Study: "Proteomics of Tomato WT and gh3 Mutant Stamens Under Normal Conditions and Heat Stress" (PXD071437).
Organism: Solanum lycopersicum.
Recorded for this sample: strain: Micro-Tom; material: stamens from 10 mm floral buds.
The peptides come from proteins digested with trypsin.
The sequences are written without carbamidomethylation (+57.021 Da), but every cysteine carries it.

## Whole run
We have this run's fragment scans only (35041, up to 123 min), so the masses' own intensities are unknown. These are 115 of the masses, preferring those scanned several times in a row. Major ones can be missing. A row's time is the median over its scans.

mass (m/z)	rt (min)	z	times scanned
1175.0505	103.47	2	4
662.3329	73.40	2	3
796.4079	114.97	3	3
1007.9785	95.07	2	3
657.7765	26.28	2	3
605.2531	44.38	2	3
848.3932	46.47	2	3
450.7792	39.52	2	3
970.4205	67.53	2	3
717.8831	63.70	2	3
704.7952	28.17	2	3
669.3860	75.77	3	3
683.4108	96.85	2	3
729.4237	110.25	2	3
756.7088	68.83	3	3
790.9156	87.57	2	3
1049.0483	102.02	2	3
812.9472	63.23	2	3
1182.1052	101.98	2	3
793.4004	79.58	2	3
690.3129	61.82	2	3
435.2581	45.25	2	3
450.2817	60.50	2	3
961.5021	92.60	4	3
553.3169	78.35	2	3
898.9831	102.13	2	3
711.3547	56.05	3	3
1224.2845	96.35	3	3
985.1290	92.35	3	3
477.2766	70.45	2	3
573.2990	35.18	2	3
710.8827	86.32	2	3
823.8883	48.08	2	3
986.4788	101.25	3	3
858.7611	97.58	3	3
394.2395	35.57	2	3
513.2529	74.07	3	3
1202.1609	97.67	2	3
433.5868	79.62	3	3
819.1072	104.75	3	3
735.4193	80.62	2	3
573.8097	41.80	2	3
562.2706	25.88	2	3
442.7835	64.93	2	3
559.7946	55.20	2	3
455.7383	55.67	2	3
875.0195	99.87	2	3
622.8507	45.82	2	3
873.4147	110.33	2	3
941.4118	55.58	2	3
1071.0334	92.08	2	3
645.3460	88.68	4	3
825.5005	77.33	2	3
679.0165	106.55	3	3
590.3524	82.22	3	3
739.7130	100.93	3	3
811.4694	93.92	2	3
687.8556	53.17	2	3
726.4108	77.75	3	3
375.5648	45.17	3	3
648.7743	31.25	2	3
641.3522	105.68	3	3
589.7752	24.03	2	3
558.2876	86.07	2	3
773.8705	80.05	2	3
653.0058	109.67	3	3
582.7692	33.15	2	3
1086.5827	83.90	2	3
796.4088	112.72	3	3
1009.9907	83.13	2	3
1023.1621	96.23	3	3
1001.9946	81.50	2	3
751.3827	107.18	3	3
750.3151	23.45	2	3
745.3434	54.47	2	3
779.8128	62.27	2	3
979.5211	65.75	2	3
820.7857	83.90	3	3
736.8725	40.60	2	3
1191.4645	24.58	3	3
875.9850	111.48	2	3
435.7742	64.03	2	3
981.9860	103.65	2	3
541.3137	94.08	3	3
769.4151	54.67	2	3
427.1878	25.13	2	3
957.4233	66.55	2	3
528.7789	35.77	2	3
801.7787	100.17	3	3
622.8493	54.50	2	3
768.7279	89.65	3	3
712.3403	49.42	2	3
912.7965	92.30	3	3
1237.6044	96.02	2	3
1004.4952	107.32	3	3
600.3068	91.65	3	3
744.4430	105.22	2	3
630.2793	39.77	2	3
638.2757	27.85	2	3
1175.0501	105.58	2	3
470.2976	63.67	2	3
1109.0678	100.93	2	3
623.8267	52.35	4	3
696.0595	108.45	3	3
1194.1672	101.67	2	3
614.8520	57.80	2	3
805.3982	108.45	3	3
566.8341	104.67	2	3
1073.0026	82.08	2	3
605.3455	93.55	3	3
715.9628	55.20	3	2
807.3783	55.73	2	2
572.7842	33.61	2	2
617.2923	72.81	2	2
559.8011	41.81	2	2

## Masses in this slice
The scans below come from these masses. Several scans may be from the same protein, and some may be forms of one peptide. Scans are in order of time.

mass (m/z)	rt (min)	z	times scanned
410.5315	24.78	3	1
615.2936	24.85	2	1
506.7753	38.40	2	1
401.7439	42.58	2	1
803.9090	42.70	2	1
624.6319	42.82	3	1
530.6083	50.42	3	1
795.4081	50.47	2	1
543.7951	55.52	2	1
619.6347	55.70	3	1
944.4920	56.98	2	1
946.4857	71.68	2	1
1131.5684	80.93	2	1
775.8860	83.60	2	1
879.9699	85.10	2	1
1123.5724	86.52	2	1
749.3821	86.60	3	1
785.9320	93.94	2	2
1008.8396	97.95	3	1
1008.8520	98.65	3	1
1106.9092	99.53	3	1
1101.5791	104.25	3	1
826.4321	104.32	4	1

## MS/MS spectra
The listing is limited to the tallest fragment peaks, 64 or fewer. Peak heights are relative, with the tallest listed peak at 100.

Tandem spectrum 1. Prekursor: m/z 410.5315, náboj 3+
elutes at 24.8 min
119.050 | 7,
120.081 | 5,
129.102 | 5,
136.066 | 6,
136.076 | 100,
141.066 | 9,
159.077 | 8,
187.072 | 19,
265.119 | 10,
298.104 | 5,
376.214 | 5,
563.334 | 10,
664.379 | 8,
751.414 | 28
Sequence: YEGESTYRPK
Confidence in the match: good
Peak assignments:
563.334  y4
664.379  y5 +T
751.414  y6 +S
376.214  y6 2+
129.102  y1-H2O
265.119  a2
159.077  internal EG-CO
187.072  internal EG
136.076  imm(Y)

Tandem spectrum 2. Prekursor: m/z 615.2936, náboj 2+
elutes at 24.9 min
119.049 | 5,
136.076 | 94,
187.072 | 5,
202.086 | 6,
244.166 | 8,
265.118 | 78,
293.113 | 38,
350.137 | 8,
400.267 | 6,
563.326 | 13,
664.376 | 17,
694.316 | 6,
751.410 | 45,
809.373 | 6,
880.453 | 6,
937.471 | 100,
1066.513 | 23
The same neutral mass as scan 1, at another charge and at about the same time. The peaks in common include that scan's y4, y5 and y6.
Sequence: YEGESTYRPK
Confidence in the match: firm
Peak assignments:
244.166  y2 +PK
400.267  y3 +R
563.326  y4 +Y
664.376  y5 +T
751.410  y6 +S
880.453  y7 +E
937.471  y8 +G
1066.513  y9 +E
293.113  b2 +YE
350.137  b3 +G
265.118  a2
187.072  internal EG
136.076  imm(Y)

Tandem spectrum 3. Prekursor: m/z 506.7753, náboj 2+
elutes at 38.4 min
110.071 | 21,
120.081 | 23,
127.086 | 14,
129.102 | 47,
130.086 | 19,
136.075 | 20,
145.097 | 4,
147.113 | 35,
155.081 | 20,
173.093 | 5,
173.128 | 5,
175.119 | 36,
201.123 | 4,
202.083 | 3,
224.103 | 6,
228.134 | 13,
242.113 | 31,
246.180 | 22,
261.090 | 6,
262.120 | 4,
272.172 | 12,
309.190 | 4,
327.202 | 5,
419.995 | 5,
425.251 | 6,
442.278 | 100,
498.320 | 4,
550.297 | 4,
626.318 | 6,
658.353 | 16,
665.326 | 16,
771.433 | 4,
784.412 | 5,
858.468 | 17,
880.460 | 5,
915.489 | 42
Sequence: PGSLTDPAVR
Confidence in the match: firm
Peak assignments:
175.119  y1 +R
442.278  y4 +PAV
658.353  y6 +TD
771.433  y7 +L
858.468  y8 +S
915.489  y9 +G
155.081  b2 +PG
242.113  b3 +S
425.251  y4-NH3
224.103  b3-H2O
127.086  a2
173.128  internal SL-CO
201.123  internal SL

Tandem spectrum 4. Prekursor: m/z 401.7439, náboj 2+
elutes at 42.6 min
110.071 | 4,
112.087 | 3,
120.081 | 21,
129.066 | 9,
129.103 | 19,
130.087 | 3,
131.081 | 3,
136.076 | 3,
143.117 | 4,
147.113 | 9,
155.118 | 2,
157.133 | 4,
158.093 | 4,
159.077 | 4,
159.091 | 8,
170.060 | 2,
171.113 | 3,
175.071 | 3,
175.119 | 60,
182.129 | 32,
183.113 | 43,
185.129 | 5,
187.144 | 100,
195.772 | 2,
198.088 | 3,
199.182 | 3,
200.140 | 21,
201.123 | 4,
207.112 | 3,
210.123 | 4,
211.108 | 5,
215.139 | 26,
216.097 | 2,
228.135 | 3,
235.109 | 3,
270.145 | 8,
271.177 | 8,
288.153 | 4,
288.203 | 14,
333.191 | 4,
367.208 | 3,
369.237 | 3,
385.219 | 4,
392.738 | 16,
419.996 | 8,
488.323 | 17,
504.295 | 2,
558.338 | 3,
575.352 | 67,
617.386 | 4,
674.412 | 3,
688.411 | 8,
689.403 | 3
Sequence: QVSSLLR
Confidence in the match: firm
Peak assignments:
175.119  y1 +R
288.203  y2 +L
488.323  y4 +SL
575.352  y5 +S
228.135  b2 +QV
158.093  y1-NH3
271.177  y2-NH3
210.123  b2-H2O
211.108  b2-NH3
200.140  a2
392.738  parent-H2O 2+
112.087  imm(R-NH3)

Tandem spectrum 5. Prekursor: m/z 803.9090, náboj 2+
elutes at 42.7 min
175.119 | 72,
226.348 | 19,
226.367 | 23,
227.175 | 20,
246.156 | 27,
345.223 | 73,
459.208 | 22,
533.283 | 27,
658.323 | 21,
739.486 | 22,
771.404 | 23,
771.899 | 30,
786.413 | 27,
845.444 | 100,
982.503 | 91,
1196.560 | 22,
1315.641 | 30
Sequence: IISYM(+15.99)HSTSNPIAR as its M+1 isotope
Confidence in the match: good
Peak assignments:
175.119  y1 +R
246.156  y2 +A
845.444  y8
982.503  y9 +H
227.175  b2 +II
1315.641  y12-CH4SO
771.404  parent-CH4SO 2+
771.899  parent-CH4SO 2+ 13C

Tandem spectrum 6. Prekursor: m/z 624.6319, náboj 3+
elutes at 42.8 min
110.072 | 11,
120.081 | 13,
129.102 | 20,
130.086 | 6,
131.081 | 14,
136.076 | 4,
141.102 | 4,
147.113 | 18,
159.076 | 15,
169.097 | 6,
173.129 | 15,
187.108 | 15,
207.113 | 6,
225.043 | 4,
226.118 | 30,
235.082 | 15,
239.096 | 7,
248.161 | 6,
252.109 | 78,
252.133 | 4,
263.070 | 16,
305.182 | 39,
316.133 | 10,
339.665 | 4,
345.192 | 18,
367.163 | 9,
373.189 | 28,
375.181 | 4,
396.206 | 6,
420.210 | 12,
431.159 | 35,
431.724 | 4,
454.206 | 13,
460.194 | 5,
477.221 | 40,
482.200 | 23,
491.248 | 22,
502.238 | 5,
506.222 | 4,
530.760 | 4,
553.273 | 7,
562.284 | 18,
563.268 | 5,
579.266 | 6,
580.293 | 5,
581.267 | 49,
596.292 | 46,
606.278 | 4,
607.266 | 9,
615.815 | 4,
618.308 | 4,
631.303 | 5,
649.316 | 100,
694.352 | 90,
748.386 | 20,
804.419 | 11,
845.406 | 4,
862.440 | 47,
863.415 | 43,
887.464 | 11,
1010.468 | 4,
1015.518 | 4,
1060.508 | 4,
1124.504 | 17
Sequence: SADAHVLPAM(+15.99)DVSAADGTK
Confidence in the match: firm
Peak assignments:
147.113  y1 +K
248.161  y2 +T
305.182  y3 +G
420.210  y4 +D
491.248  y5 +A
562.284  y6 +A
649.316  y7 +S
748.386  y8 +V
863.415  y9 +D
159.076  b2 +SA
482.200  b5 +DAH
581.267  b6 +V
694.352  b7 +L
396.206  b8 2+ +P
862.440  b9 +A
431.724  b9 2+
1124.504  b11 +M(+15.99)D
129.102  y1-H2O
130.086  y1-NH3
631.303  y7-H2O
845.406  y9-H2O
1060.508  b11-CH4SO
131.081  a2
454.206  a5
553.273  a6
141.102  internal PA-CO
169.097  internal PA
187.108  internal VS
263.070  internal M(+15.99)D
316.133  internal PAM(+15.99)
431.159  internal PAM(+15.99)D
110.072  imm(H)

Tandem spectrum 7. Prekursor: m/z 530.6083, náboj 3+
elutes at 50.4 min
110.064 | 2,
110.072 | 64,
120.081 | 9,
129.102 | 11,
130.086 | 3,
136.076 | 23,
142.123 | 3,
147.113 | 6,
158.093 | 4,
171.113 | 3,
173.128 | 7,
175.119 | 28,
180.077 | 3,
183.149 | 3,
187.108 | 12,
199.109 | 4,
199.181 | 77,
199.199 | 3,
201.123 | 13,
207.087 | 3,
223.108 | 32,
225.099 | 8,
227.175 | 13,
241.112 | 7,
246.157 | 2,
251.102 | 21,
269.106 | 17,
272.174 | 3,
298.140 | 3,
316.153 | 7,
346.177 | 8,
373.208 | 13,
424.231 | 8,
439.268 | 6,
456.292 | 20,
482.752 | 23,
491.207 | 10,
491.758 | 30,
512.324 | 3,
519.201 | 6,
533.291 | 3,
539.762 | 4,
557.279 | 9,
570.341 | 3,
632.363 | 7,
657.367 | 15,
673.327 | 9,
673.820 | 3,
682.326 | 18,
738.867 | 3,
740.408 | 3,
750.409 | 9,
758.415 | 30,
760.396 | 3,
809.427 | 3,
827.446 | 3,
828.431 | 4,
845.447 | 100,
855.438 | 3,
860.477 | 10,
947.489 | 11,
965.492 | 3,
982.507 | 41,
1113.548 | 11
Sequence: IISYMHSTSNPIAR
Confidence in the match: firm
Peak assignments:
175.119  y1 +R
246.157  y2 +A
456.292  y4 +PI
570.341  y5 +N
657.367  y6 +S
758.415  y7 +T
845.447  y8 +S
982.507  y9 +H
491.758  y9 2+
1113.548  y10 +M
557.279  y10 2+
682.326  y12 2+ +SY
738.867  y13 2+ +I
227.175  b2 +II
158.093  y1-NH3
439.268  y4-NH3
740.408  y7-H2O
827.446  y8-H2O
482.752  y9-H2O 2+
673.327  y12-H2O 2+
199.181  a2
207.087  internal HS-H2O
223.108  internal SY-CO
225.099  internal HS
241.112  internal MH-CO
251.102  internal SY
269.106  internal MH
519.201  internal SYMH
110.072  imm(H)
136.076  imm(Y)
Likely also present: LSDLVAESVK, charge 2, m/z 530.80; its peaks: y1 147.113, b2 201.123, b3 316.153, y5 533.291, y6 632.363, y8 860.477

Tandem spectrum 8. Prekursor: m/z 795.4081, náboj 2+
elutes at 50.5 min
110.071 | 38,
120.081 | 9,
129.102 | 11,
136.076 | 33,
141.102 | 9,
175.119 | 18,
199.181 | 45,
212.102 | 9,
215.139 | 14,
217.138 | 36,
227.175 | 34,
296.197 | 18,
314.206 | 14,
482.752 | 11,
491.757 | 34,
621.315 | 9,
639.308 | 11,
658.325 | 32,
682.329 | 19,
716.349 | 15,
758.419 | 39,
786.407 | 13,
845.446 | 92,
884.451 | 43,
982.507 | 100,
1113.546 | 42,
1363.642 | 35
The same neutral mass as scan 7, at another charge and at about the same time. Shared peaks include scan 7's b2, y1, y7, y8, y9, y9 2+, y10 and y12 2+.
Sequence: IISYMHSTSNPIAR
Confidence in the match: firm
Peak assignments:
175.119  y1 +R
758.419  y7
845.446  y8 +S
982.507  y9 +H
491.757  y9 2+
1113.546  y10 +M
1363.642  y12 +SY
682.329  y12 2+
227.175  b2 +II
314.206  b3 +S
482.752  y9-H2O 2+
296.197  b3-H2O
199.181  a2
786.407  parent-H2O 2+
212.102  internal NP
110.071  imm(H)
136.076  imm(Y)

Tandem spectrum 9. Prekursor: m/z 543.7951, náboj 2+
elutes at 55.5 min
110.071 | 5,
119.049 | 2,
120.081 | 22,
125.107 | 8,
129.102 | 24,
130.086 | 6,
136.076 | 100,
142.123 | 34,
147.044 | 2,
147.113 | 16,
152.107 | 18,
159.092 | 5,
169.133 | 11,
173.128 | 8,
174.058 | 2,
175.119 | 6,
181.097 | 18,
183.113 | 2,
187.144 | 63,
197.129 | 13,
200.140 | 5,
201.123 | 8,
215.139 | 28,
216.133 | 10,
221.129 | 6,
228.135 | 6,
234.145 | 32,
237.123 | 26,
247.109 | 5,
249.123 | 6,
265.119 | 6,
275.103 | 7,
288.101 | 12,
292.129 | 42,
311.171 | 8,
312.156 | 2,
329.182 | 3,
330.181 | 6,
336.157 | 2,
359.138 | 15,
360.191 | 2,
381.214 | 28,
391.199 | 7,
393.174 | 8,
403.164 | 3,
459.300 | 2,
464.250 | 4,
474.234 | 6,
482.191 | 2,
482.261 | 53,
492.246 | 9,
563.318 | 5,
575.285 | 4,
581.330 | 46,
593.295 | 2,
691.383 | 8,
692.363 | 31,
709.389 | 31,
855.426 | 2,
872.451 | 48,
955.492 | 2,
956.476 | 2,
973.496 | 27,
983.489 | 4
Sequence: LTYQVTFSK
Confidence in the match: firm
Peak assignments:
147.113  y1 +K
234.145  y2 +S
381.214  y3 +F
482.261  y4 +T
581.330  y5 +V
709.389  y6 +Q
872.451  y7 +Y
973.496  y8 +T
215.139  b2 +LT
129.102  y1-H2O
130.086  y1-NH3
216.133  y2-H2O
464.250  y4-H2O
563.318  y5-H2O
691.383  y6-H2O
692.363  y6-NH3
855.426  y7-NH3
955.492  y8-H2O
956.476  y8-NH3
197.129  b2-H2O
360.191  b3-H2O
187.144  a2
173.128  internal VT-CO
183.113  internal VT-H2O
200.140  internal QV-CO
201.123  internal VT
221.129  internal TF-CO
228.135  internal QV
237.123  internal TY-CO
247.109  internal TY-H2O
249.123  internal TF
265.119  internal TY
292.129  internal YQ
311.171  internal QVT-H2O
329.182  internal QVT
336.157  internal TFS
391.199  internal YQV
393.174  internal TYQ
492.246  internal TYQV
120.081  imm(F)
136.076  imm(Y)

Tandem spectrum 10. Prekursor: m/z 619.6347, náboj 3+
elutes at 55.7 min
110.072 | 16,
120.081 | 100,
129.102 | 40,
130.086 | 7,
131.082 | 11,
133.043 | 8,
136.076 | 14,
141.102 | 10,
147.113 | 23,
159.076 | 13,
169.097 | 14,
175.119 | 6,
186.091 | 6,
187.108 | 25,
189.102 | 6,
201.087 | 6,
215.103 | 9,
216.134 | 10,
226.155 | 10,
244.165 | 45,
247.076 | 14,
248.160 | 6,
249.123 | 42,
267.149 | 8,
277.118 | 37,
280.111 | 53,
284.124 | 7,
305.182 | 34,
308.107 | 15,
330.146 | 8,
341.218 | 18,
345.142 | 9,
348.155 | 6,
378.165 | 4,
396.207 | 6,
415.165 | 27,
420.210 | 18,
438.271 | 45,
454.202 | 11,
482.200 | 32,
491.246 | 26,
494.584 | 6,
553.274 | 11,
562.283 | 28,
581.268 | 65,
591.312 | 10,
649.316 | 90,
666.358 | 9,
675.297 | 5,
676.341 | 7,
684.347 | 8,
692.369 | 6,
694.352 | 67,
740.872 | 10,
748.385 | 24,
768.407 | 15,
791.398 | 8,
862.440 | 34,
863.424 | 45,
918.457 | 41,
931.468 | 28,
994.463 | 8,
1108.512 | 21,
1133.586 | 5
Sequence: SADAHVLPAMDVSAADGTK as its M+1 isotope
Confidence in the match: firm
Peak assignments:
147.113  y1 +K
248.160  y2 +T
305.182  y3 +G
420.210  y4 +D
491.246  y5 +A
562.283  y6 +A
649.316  y7 +S
748.385  y8 +V
159.076  b2 +SA
345.142  b4 +DA
482.200  b5 +H
581.268  b6 +V
694.352  b7 +L
791.398  b8 +P
396.207  b8 2+
862.440  b9 +A
1108.512  b11 +MD
129.102  y1-H2O
130.086  y1-NH3
676.341  b7-H2O
131.082  a2
454.202  a5
553.274  a6
666.358  a7
141.102  internal PA-CO
169.097  internal PA
187.108  internal VS
215.103  internal DV
247.076  internal MD
415.165  internal PAMD
110.072  imm(H)

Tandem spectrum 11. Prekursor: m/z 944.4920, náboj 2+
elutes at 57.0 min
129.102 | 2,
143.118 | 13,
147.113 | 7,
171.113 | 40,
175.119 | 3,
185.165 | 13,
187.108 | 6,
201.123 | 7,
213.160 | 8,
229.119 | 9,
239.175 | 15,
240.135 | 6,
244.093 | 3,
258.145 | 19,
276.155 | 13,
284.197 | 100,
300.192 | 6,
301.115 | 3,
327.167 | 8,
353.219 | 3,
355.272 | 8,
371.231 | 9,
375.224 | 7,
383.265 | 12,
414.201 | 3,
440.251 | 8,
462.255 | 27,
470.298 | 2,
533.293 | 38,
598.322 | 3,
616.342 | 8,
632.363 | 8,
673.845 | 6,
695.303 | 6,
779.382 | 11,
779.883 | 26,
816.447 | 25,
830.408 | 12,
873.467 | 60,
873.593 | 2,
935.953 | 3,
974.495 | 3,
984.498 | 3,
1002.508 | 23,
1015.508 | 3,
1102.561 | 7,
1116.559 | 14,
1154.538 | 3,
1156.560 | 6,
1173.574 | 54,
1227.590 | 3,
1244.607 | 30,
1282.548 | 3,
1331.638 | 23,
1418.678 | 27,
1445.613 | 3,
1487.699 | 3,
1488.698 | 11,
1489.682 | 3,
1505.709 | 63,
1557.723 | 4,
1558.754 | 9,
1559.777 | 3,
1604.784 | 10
Sequence: GILVSSSAGNEGPSVASVEK
Confidence in the match: good
Peak assignments:
147.113  y1 +K
276.155  y2 +E
375.224  y3 +V
462.255  y4 +S
533.293  y5 +A
632.363  y6 +V
816.447  y8 +PS
873.467  y9 +G
1002.508  y10 +E
1116.559  y11 +N
1173.574  y12 +G
1244.607  y13 +A
1331.638  y14 +S
1418.678  y15 +S
1505.709  y16 +S
1604.784  y17 +V
171.113  b2 +GI
284.197  b3 +L
383.265  b4 +V
470.298  b5 +S
1015.508  b11
129.102  y1-H2O
258.145  y2-H2O
984.498  y10-H2O
1156.560  y12-NH3
1227.590  y13-NH3
1487.699  y16-H2O
143.118  a2
355.272  a4
185.165  internal LV-CO
187.108  internal VS
201.123  internal VE-CO
213.160  internal LV
229.119  internal VE
244.093  internal NE
300.192  internal LVS
301.115  internal GNE

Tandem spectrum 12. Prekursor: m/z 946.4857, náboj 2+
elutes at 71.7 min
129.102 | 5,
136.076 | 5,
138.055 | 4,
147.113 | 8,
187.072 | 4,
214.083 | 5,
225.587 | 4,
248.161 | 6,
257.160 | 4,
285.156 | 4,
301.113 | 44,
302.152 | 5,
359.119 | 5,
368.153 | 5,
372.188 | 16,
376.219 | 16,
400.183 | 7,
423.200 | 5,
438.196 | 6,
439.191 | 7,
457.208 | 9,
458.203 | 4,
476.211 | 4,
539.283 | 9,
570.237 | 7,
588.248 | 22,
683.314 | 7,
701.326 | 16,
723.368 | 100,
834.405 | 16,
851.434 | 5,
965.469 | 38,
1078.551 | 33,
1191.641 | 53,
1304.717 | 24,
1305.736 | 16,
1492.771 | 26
Sequence: DAGGVGMIIINQPSYGATK
Confidence in the match: firm
Peak assignments:
147.113  y1 +K
248.161  y2 +T
376.219  y4 +GA
539.283  y5 +Y
723.368  y7 +PS
851.434  y8 +Q
965.469  y9 +N
1078.551  y10 +I
1191.641  y11 +I
1304.717  y12 +I
1492.771  y14 +GM
187.072  b2 +DA
301.113  b4 +GG
400.183  b5 +V
457.208  b6 +G
588.248  b7 +M
701.326  b8 +I
129.102  y1-H2O
834.405  y8-NH3
439.191  b6-H2O
570.237  b7-H2O
683.314  b8-H2O
372.188  a5
285.156  internal AGGV
302.152  internal GMI
476.211  internal QPSY
136.076  imm(Y)

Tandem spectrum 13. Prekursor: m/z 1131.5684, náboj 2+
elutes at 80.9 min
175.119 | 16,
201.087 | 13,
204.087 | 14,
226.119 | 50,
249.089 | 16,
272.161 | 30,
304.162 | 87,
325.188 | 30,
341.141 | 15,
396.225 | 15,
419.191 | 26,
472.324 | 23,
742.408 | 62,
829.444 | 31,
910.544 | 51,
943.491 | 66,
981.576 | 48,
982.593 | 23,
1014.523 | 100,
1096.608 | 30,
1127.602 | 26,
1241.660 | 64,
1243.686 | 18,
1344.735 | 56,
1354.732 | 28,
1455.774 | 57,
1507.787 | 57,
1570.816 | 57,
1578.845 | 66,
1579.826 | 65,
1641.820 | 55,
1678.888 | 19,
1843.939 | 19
Sequence: SAIM(+15.99)TTADTLNLANSPILDER
Confidence in the match: firm
Peak assignments:
175.119  y1 +R
304.162  y2 +E
742.408  y6
829.444  y7 +S
943.491  y8 +N
1014.523  y9 +A
1127.602  y10 +L
1241.660  y11 +N
1354.732  y12 +L
1455.774  y13 +T
1570.816  y14 +D
1641.820  y15 +A
272.161  b3 +SAI
419.191  b4 +M(+15.99)
1843.939  b18
249.089  internal M(+15.99)T

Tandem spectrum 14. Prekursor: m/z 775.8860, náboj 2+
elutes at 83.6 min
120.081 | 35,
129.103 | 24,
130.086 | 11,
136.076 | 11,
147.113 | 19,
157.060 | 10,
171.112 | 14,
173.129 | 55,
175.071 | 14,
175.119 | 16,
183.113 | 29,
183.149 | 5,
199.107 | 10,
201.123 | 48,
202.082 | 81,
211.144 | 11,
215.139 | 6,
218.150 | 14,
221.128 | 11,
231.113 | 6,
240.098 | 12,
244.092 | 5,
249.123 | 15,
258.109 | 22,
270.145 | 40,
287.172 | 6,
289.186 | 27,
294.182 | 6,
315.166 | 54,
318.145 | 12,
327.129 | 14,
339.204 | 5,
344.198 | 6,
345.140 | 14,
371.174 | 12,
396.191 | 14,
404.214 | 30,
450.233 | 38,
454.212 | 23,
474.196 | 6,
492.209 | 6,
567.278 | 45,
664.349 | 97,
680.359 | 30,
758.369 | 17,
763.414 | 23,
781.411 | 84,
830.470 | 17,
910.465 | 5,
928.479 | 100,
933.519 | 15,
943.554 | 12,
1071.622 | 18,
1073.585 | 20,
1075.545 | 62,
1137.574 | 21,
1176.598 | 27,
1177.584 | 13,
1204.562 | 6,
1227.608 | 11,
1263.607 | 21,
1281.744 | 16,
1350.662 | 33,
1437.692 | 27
Sequence: ISSSTFFTLYDAAK
Confidence in the match: good
Peak assignments:
147.113  y1 +K
218.150  y2 +A
289.186  y3 +A
404.214  y4 +D
567.278  y5 +Y
680.359  y6 +L
781.411  y7 +T
928.479  y8 +F
1075.545  y9 +F
1176.598  y10 +T
1350.662  y12 +SS
1437.692  y13 +S
201.123  b2 +IS
129.103  y1-H2O
130.086  y1-NH3
910.465  y8-H2O
183.113  b2-H2O
270.145  b3-H2O
173.129  a2
157.060  internal SS-H2O
175.071  internal SS
215.139  internal TL
221.128  internal TF-CO
231.113  internal TF-H2O
249.123  internal TF
258.109  internal DAA
396.191  internal TFF
120.081  imm(F)
136.076  imm(Y)

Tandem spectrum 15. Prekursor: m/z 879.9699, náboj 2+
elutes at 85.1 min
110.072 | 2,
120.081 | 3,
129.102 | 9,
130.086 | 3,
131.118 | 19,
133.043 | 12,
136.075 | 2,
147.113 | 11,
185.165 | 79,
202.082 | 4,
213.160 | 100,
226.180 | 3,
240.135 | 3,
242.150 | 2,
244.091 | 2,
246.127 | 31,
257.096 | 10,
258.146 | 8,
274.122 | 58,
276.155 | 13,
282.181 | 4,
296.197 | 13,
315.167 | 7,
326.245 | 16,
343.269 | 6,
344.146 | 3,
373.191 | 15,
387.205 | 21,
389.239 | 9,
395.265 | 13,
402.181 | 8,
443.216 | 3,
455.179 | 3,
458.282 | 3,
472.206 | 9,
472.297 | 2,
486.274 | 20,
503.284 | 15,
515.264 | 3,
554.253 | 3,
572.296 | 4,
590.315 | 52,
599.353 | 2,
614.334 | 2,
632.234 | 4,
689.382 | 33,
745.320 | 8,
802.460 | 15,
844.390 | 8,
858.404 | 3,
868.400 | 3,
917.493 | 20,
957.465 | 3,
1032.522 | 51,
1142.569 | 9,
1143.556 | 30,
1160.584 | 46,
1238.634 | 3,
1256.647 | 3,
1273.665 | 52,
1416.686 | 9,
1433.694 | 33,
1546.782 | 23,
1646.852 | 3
Sequence: IVLCLQDDIVSNIEK
Confidence in the match: firm
Peak assignments:
147.113  y1 +K
276.155  y2 +E
389.239  y3 +I
503.284  y4 +N
590.315  y5 +S
689.382  y6 +V
802.460  y7 +I
917.493  y8 +D
1032.522  y9 +D
1160.584  y10 +Q
1273.665  y11 +L
1433.694  y12 +C
1546.782  y13 +L
213.160  b2 +IV
326.245  b3 +L
486.274  b4 +C
599.353  b5 +L
957.465  b8 +QDD
1256.647  b11 +IVS
129.102  y1-H2O
130.086  y1-NH3
258.146  y2-H2O
1142.569  y10-H2O
1143.556  y10-NH3
1238.634  b11-H2O
185.165  a2
458.282  a4
202.082  internal SN
242.150  internal LQ
244.091  internal QD
246.127  internal LC-CO
274.122  internal LC
315.167  internal SNI
344.146  internal DDI
373.191  internal VLC
387.205  internal LCL
402.181  internal CLQ
443.216  internal DDIV
472.206  internal LQDD
515.264  internal LCLQ
133.043  imm(C(cam))

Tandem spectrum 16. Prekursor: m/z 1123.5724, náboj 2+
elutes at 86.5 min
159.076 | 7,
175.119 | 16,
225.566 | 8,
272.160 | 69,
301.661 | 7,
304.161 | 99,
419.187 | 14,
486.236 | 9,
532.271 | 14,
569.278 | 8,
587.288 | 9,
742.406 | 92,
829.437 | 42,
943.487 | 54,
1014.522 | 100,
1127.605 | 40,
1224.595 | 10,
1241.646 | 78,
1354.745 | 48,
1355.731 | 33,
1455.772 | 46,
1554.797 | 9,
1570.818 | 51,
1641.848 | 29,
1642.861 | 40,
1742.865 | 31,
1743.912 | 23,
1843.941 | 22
Against scan 13, the neutral mass is about 15.99 Da lighter. Recurring here: scan 13's y8, y9, y10, y11, y12, y13, y14 and y15.
Sequence: SAIMTTADTLNLANSPILDER
Confidence in the match: firm
Peak assignments:
175.119  y1 +R
304.161  y2 +E
419.187  y3 +D
532.271  y4 +L
742.406  y6 +PI
829.437  y7 +S
943.487  y8 +N
1014.522  y9 +A
1127.605  y10 +L
1241.646  y11 +N
1354.745  y12 +L
1455.772  y13 +T
1570.818  y14 +D
1641.848  y15 +A
1742.865  y16 +T
1843.941  y17 +T
159.076  b2 +SA
272.160  b3 +I
486.236  b5-H2O
587.288  b6-H2O
1642.861  y15 13C

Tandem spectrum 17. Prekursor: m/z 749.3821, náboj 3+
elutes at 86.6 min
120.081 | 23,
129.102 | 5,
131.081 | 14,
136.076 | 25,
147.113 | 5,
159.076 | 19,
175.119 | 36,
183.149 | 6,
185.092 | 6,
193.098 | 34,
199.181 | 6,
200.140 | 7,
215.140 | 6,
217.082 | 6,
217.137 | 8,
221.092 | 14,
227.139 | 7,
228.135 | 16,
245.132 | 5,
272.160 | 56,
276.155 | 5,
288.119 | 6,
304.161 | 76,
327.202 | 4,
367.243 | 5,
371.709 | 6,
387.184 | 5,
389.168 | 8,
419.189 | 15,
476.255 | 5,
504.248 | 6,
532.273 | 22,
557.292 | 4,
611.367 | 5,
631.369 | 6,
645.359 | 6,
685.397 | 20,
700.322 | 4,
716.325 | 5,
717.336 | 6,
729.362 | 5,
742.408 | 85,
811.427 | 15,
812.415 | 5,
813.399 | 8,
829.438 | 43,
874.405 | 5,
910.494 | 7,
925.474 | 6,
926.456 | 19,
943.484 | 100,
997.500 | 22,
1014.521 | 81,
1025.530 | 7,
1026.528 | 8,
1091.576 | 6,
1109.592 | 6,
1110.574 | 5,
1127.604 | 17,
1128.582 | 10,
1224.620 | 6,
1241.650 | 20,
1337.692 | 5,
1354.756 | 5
Same neutral mass as scan 16, at another charge and at about the same time. Recurring here: that scan's y3, y4, y6, y7, y8, y9, y10 and y11.
Sequence: SAIMTTADTLNLANSPILDER
Confidence in the match: firm
Peak assignments:
175.119  y1 +R
304.161  y2 +E
419.189  y3 +D
532.273  y4 +L
645.359  y5 +I
742.408  y6 +P
371.709  y6 2+
829.438  y7 +S
943.484  y8 +N
1014.521  y9 +A
1127.604  y10 +L
1241.650  y11 +N
159.076  b2 +SA
272.160  b3 +I
504.248  b5 +MT
811.427  y7-H2O
812.415  y7-NH3
925.474  y8-H2O
926.456  y8-NH3
997.500  y9-NH3
1109.592  y10-H2O
1110.574  y10-NH3
1224.620  y11-NH3
874.405  b9-H2O
131.081  a2
476.255  a5
185.092  internal SP
200.140  internal LN-CO
215.140  internal TL
217.082  internal DT
217.137  internal IM-CO
228.135  internal LN
245.132  internal IM
288.119  internal TAD
389.168  internal TTAD

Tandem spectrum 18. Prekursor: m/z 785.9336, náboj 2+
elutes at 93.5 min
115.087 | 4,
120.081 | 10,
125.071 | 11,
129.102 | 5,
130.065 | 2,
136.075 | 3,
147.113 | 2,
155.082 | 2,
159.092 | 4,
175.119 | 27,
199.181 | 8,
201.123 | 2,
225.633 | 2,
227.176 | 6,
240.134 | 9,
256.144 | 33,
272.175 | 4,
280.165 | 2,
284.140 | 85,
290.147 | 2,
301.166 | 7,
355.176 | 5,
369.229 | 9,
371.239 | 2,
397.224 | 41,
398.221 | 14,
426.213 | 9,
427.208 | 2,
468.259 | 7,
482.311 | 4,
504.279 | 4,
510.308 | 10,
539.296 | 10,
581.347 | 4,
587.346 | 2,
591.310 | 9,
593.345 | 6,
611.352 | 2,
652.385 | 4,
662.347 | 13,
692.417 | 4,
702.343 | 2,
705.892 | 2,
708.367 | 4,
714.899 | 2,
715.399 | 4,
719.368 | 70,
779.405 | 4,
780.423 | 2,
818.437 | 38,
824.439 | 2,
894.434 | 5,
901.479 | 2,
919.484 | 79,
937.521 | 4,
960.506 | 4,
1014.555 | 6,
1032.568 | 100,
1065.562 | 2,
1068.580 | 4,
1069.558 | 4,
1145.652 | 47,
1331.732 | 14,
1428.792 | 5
Sequence: AAPWILTVGASTLDR
Confidence in the match: firm
Peak assignments:
175.119  y1 +R
290.147  y2 +D
504.279  y4 +TL
591.310  y5 +S
662.347  y6 +A
719.368  y7 +G
818.437  y8 +V
919.484  y9 +T
1032.568  y10 +L
1145.652  y11 +I
1331.732  y12 +W
1428.792  y13 +P
714.899  y13 2+
240.134  b3 +AAP
426.213  b4 +W
539.296  b5 +I
652.385  b6 +L
702.343  y7-NH3
901.479  y9-H2O
1014.555  y10-H2O
705.892  y13-H2O 2+
125.071  b2-H2O
115.087  a2
398.221  a4
199.181  internal IL-CO
201.123  internal TV
227.176  internal IL
256.144  internal PW-CO
284.140  internal PW
355.176  internal APW
397.224  internal PWI
468.259  internal APWI
510.308  internal PWIL
611.352  internal PWILT
159.092  imm(W)

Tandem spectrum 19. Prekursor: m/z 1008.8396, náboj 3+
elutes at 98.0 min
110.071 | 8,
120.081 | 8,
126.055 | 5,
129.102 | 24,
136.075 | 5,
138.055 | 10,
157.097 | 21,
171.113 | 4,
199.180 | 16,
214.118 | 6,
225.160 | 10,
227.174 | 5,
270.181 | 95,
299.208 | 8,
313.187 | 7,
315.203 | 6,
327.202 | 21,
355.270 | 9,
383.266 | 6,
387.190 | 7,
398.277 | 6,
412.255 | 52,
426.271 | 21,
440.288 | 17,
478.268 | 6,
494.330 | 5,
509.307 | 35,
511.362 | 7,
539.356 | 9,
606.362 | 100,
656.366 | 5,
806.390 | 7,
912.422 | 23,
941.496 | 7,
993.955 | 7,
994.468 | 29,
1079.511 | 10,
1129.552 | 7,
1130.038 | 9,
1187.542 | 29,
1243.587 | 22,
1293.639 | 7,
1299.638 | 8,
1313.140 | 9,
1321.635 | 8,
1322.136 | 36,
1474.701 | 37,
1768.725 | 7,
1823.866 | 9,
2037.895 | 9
Sequence: GVIIGVIDTGIYPDHPSFSDFGMPPPPAK
Confidence in the match: firm
Peak assignments:
315.203  y3 +PAK
412.255  y4 +P
509.307  y5 +P
606.362  y6 +P
941.496  y9 +FGM
1474.701  y14
806.390  y15 2+ +H
1823.866  y17 +PD
912.422  y17 2+
993.955  y18 2+ +Y
1129.552  y21 2+ +TGI
1243.587  y23 2+ +ID
1321.635  y25 2+ +GV
157.097  b2 +GV
270.181  b3 +I
383.266  b4 +I
440.288  b5 +G
539.356  b6 +V
1313.140  y25-NH3 2+
129.102  a2
355.270  a4
511.362  a6
171.113  internal IG
199.180  internal II-CO
227.174  internal II
387.190  internal IDTG
110.071  imm(H)
120.081  imm(F)
136.075  imm(Y)

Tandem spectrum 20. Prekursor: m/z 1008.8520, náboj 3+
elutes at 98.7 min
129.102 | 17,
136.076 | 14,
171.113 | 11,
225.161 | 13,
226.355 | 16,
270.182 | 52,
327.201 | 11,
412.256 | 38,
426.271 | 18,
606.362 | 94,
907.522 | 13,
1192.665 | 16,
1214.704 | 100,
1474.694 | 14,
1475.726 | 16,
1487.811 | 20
Same precursor as scan 19. Recurring here: that scan's b3, y4, y6 and y14.
Sequence: GVIIGVIDTGIYPDHPSFSDFGMPPPPAK
Confidence in the match: tentative
Peak assignments:
412.256  y4
606.362  y6 +PP
1474.694  y14
270.182  b3 +GVI
1475.726  y28-NH3 2+
907.522  b10-H2O
129.102  a2
171.113  internal IG
136.076  imm(Y)

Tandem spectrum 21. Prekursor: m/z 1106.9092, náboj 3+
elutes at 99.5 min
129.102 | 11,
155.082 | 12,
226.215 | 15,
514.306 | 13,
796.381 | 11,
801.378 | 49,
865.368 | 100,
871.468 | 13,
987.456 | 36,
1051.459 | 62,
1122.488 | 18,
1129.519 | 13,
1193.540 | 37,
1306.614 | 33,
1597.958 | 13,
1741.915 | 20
Sequence: GPSEASPGILKPDIIGPGVNILAAWPTSM(+15.99)DGNK
Confidence in the match: tentative
Peak assignments:
865.368  y8
1051.459  y9 +W
1122.488  y10 +A
1193.540  y11 +A
1306.614  y12 +L
155.082  b2 +GP
796.381  b9
129.102  y1-H2O
801.378  y8-CH4SO
987.456  y9-CH4SO

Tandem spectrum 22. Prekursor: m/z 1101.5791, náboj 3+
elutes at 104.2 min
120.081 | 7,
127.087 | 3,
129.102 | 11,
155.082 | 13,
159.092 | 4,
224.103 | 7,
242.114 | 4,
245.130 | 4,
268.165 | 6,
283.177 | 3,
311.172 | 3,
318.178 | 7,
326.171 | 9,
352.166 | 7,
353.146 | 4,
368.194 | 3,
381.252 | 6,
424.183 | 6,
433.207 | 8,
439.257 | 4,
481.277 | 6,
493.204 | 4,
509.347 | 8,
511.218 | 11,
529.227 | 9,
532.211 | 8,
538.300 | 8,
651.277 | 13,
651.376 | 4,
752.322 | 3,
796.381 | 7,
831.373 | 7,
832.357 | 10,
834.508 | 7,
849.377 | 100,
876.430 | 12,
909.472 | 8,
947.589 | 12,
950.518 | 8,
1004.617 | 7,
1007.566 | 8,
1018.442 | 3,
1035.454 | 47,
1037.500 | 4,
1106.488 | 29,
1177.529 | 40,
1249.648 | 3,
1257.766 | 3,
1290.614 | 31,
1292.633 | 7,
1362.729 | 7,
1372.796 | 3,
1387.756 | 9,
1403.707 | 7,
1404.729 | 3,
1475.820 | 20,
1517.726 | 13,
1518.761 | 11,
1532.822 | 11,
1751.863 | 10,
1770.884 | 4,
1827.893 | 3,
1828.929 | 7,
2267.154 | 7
Sequence: GPSEASPGILKPDIIGPGVNILAAWPTSMDGNK
Confidence in the match: firm
Peak assignments:
318.178  y3 +GNK
433.207  y4 +D
651.277  y6 +SM
752.322  y7 +T
849.377  y8 +P
1035.454  y9 +W
1106.488  y10 +A
1177.529  y11 +A
1290.614  y12 +L
1403.707  y13 +I
1517.726  y14 +N
1770.884  y17 +PGV
1827.893  y18 +G
1387.756  y27 2+
155.082  b2 +GP
242.114  b3 +S
529.227  b6 +EAS
796.381  b9 +PGI
909.472  b10 +L
1249.648  b13 +KPD
1362.729  b14 +I
1475.820  b15 +I
1532.822  b16 +G
950.518  b20 2+
129.102  y1-H2O
831.373  y8-H2O
832.357  y8-NH3
1018.442  y9-NH3
224.103  b3-H2O
353.146  b4-H2O
424.183  b5-H2O
511.218  b6-H2O
127.087  a2
268.165  internal PGI
311.172  internal GPGV
326.171  internal PDI
368.194  internal PGVN
381.252  internal PGIL
439.257  internal PDII
481.277  internal PGVNI
509.347  internal PGILK
532.211  internal PTSMD
159.092  imm(W)

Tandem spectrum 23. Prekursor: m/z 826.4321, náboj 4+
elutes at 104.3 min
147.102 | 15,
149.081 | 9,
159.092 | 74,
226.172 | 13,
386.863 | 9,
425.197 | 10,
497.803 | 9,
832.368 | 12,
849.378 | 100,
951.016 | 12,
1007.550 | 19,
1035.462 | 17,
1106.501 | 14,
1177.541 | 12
The same neutral mass as scan 22, in a different charge state and at about the same time. Recurring here: scan 22's y8, y9, y10 and y11.
Sequence: GPSEASPGILKPDIIGPGVNILAAWPTSMDGNK
Confidence in the match: tentative
Peak assignments:
849.378  y8
425.197  y8 2+
1035.462  y9 +W
1106.501  y10 +A
1177.541  y11 +A
159.092  imm(W)

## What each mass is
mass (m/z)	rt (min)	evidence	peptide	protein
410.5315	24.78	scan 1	YEGESTYRPK	Uncharacterized protein (A0A3Q7HTM2)
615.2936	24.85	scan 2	YEGESTYRPK	Uncharacterized protein (A0A3Q7HTM2)
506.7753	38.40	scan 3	PGSLTDPAVR	Uncharacterized protein (A0A3Q7HTM2)
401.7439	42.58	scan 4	QVSSLLR	a variant or close relative of Uncharacterized protein (A0A3Q7HTM2)
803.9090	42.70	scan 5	IISYM(+15.99)HSTSNPIAR as its M+1 isotope	Uncharacterized protein (A0A3Q7HTM2)
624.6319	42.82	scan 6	SADAHVLPAM(+15.99)DVSAADGTK	Uncharacterized protein (A0A3Q7HTM2)
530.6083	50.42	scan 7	IISYMHSTSNPIAR	Uncharacterized protein (A0A3Q7HTM2)
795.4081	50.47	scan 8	IISYMHSTSNPIAR	Uncharacterized protein (A0A3Q7HTM2)
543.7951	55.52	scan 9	LTYQVTFSK	Uncharacterized protein (A0A3Q7HTM2)
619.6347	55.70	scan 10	SADAHVLPAMDVSAADGTK as its M+1 isotope	Uncharacterized protein (A0A3Q7HTM2)
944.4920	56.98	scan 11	GILVSSSAGNEGPSVASVEK	Uncharacterized protein (A0A3Q7HTM2)
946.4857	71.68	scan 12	DAGGVGMIIINQPSYGATK	Uncharacterized protein (A0A3Q7HTM2)
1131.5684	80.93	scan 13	SAIM(+15.99)TTADTLNLANSPILDER	Uncharacterized protein (A0A3Q7HTM2)
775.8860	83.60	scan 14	ISSSTFFTLYDAAK	Uncharacterized protein (A0A3Q7HTM2)
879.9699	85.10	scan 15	IVLCLQDDIVSNIEK	Uncharacterized protein (A0A3Q7HTM2)
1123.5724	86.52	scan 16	SAIMTTADTLNLANSPILDER	Uncharacterized protein (A0A3Q7HTM2)
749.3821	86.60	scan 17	SAIMTTADTLNLANSPILDER	Uncharacterized protein (A0A3Q7HTM2)
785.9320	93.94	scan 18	AAPWILTVGASTLDR	Uncharacterized protein (A0A3Q7HTM2)
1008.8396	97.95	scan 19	GVIIGVIDTGIYPDHPSFSDFGMPPPPAK	Uncharacterized protein (A0A3Q7HTM2)
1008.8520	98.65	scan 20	GVIIGVIDTGIYPDHPSFSDFGMPPPPAK (uncertain)	Uncharacterized protein (A0A3Q7HTM2), if the peptide is right
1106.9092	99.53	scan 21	GPSEASPGILKPDIIGPGVNILAAWPTSM(+15.99)DGNK (uncertain)	Uncharacterized protein (A0A3Q7HTM2), if the peptide is right
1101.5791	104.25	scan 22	GPSEASPGILKPDIIGPGVNILAAWPTSMDGNK	Uncharacterized protein (A0A3Q7HTM2)
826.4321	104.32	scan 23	GPSEASPGILKPDIIGPGVNILAAWPTSMDGNK (uncertain)	Uncharacterized protein (A0A3Q7HTM2), if the peptide is right

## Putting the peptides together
- Scans 1, 2, 3, 4, 5, 6, 7, 8, 9, 10, 11, 12, 13, 14, 15, 16, 17, 18, 19 and 22: 14 peptides of Uncharacterized protein (A0A3Q7HTM2) or of its close relatives. Scans 20, 21 and 23 may belong here too.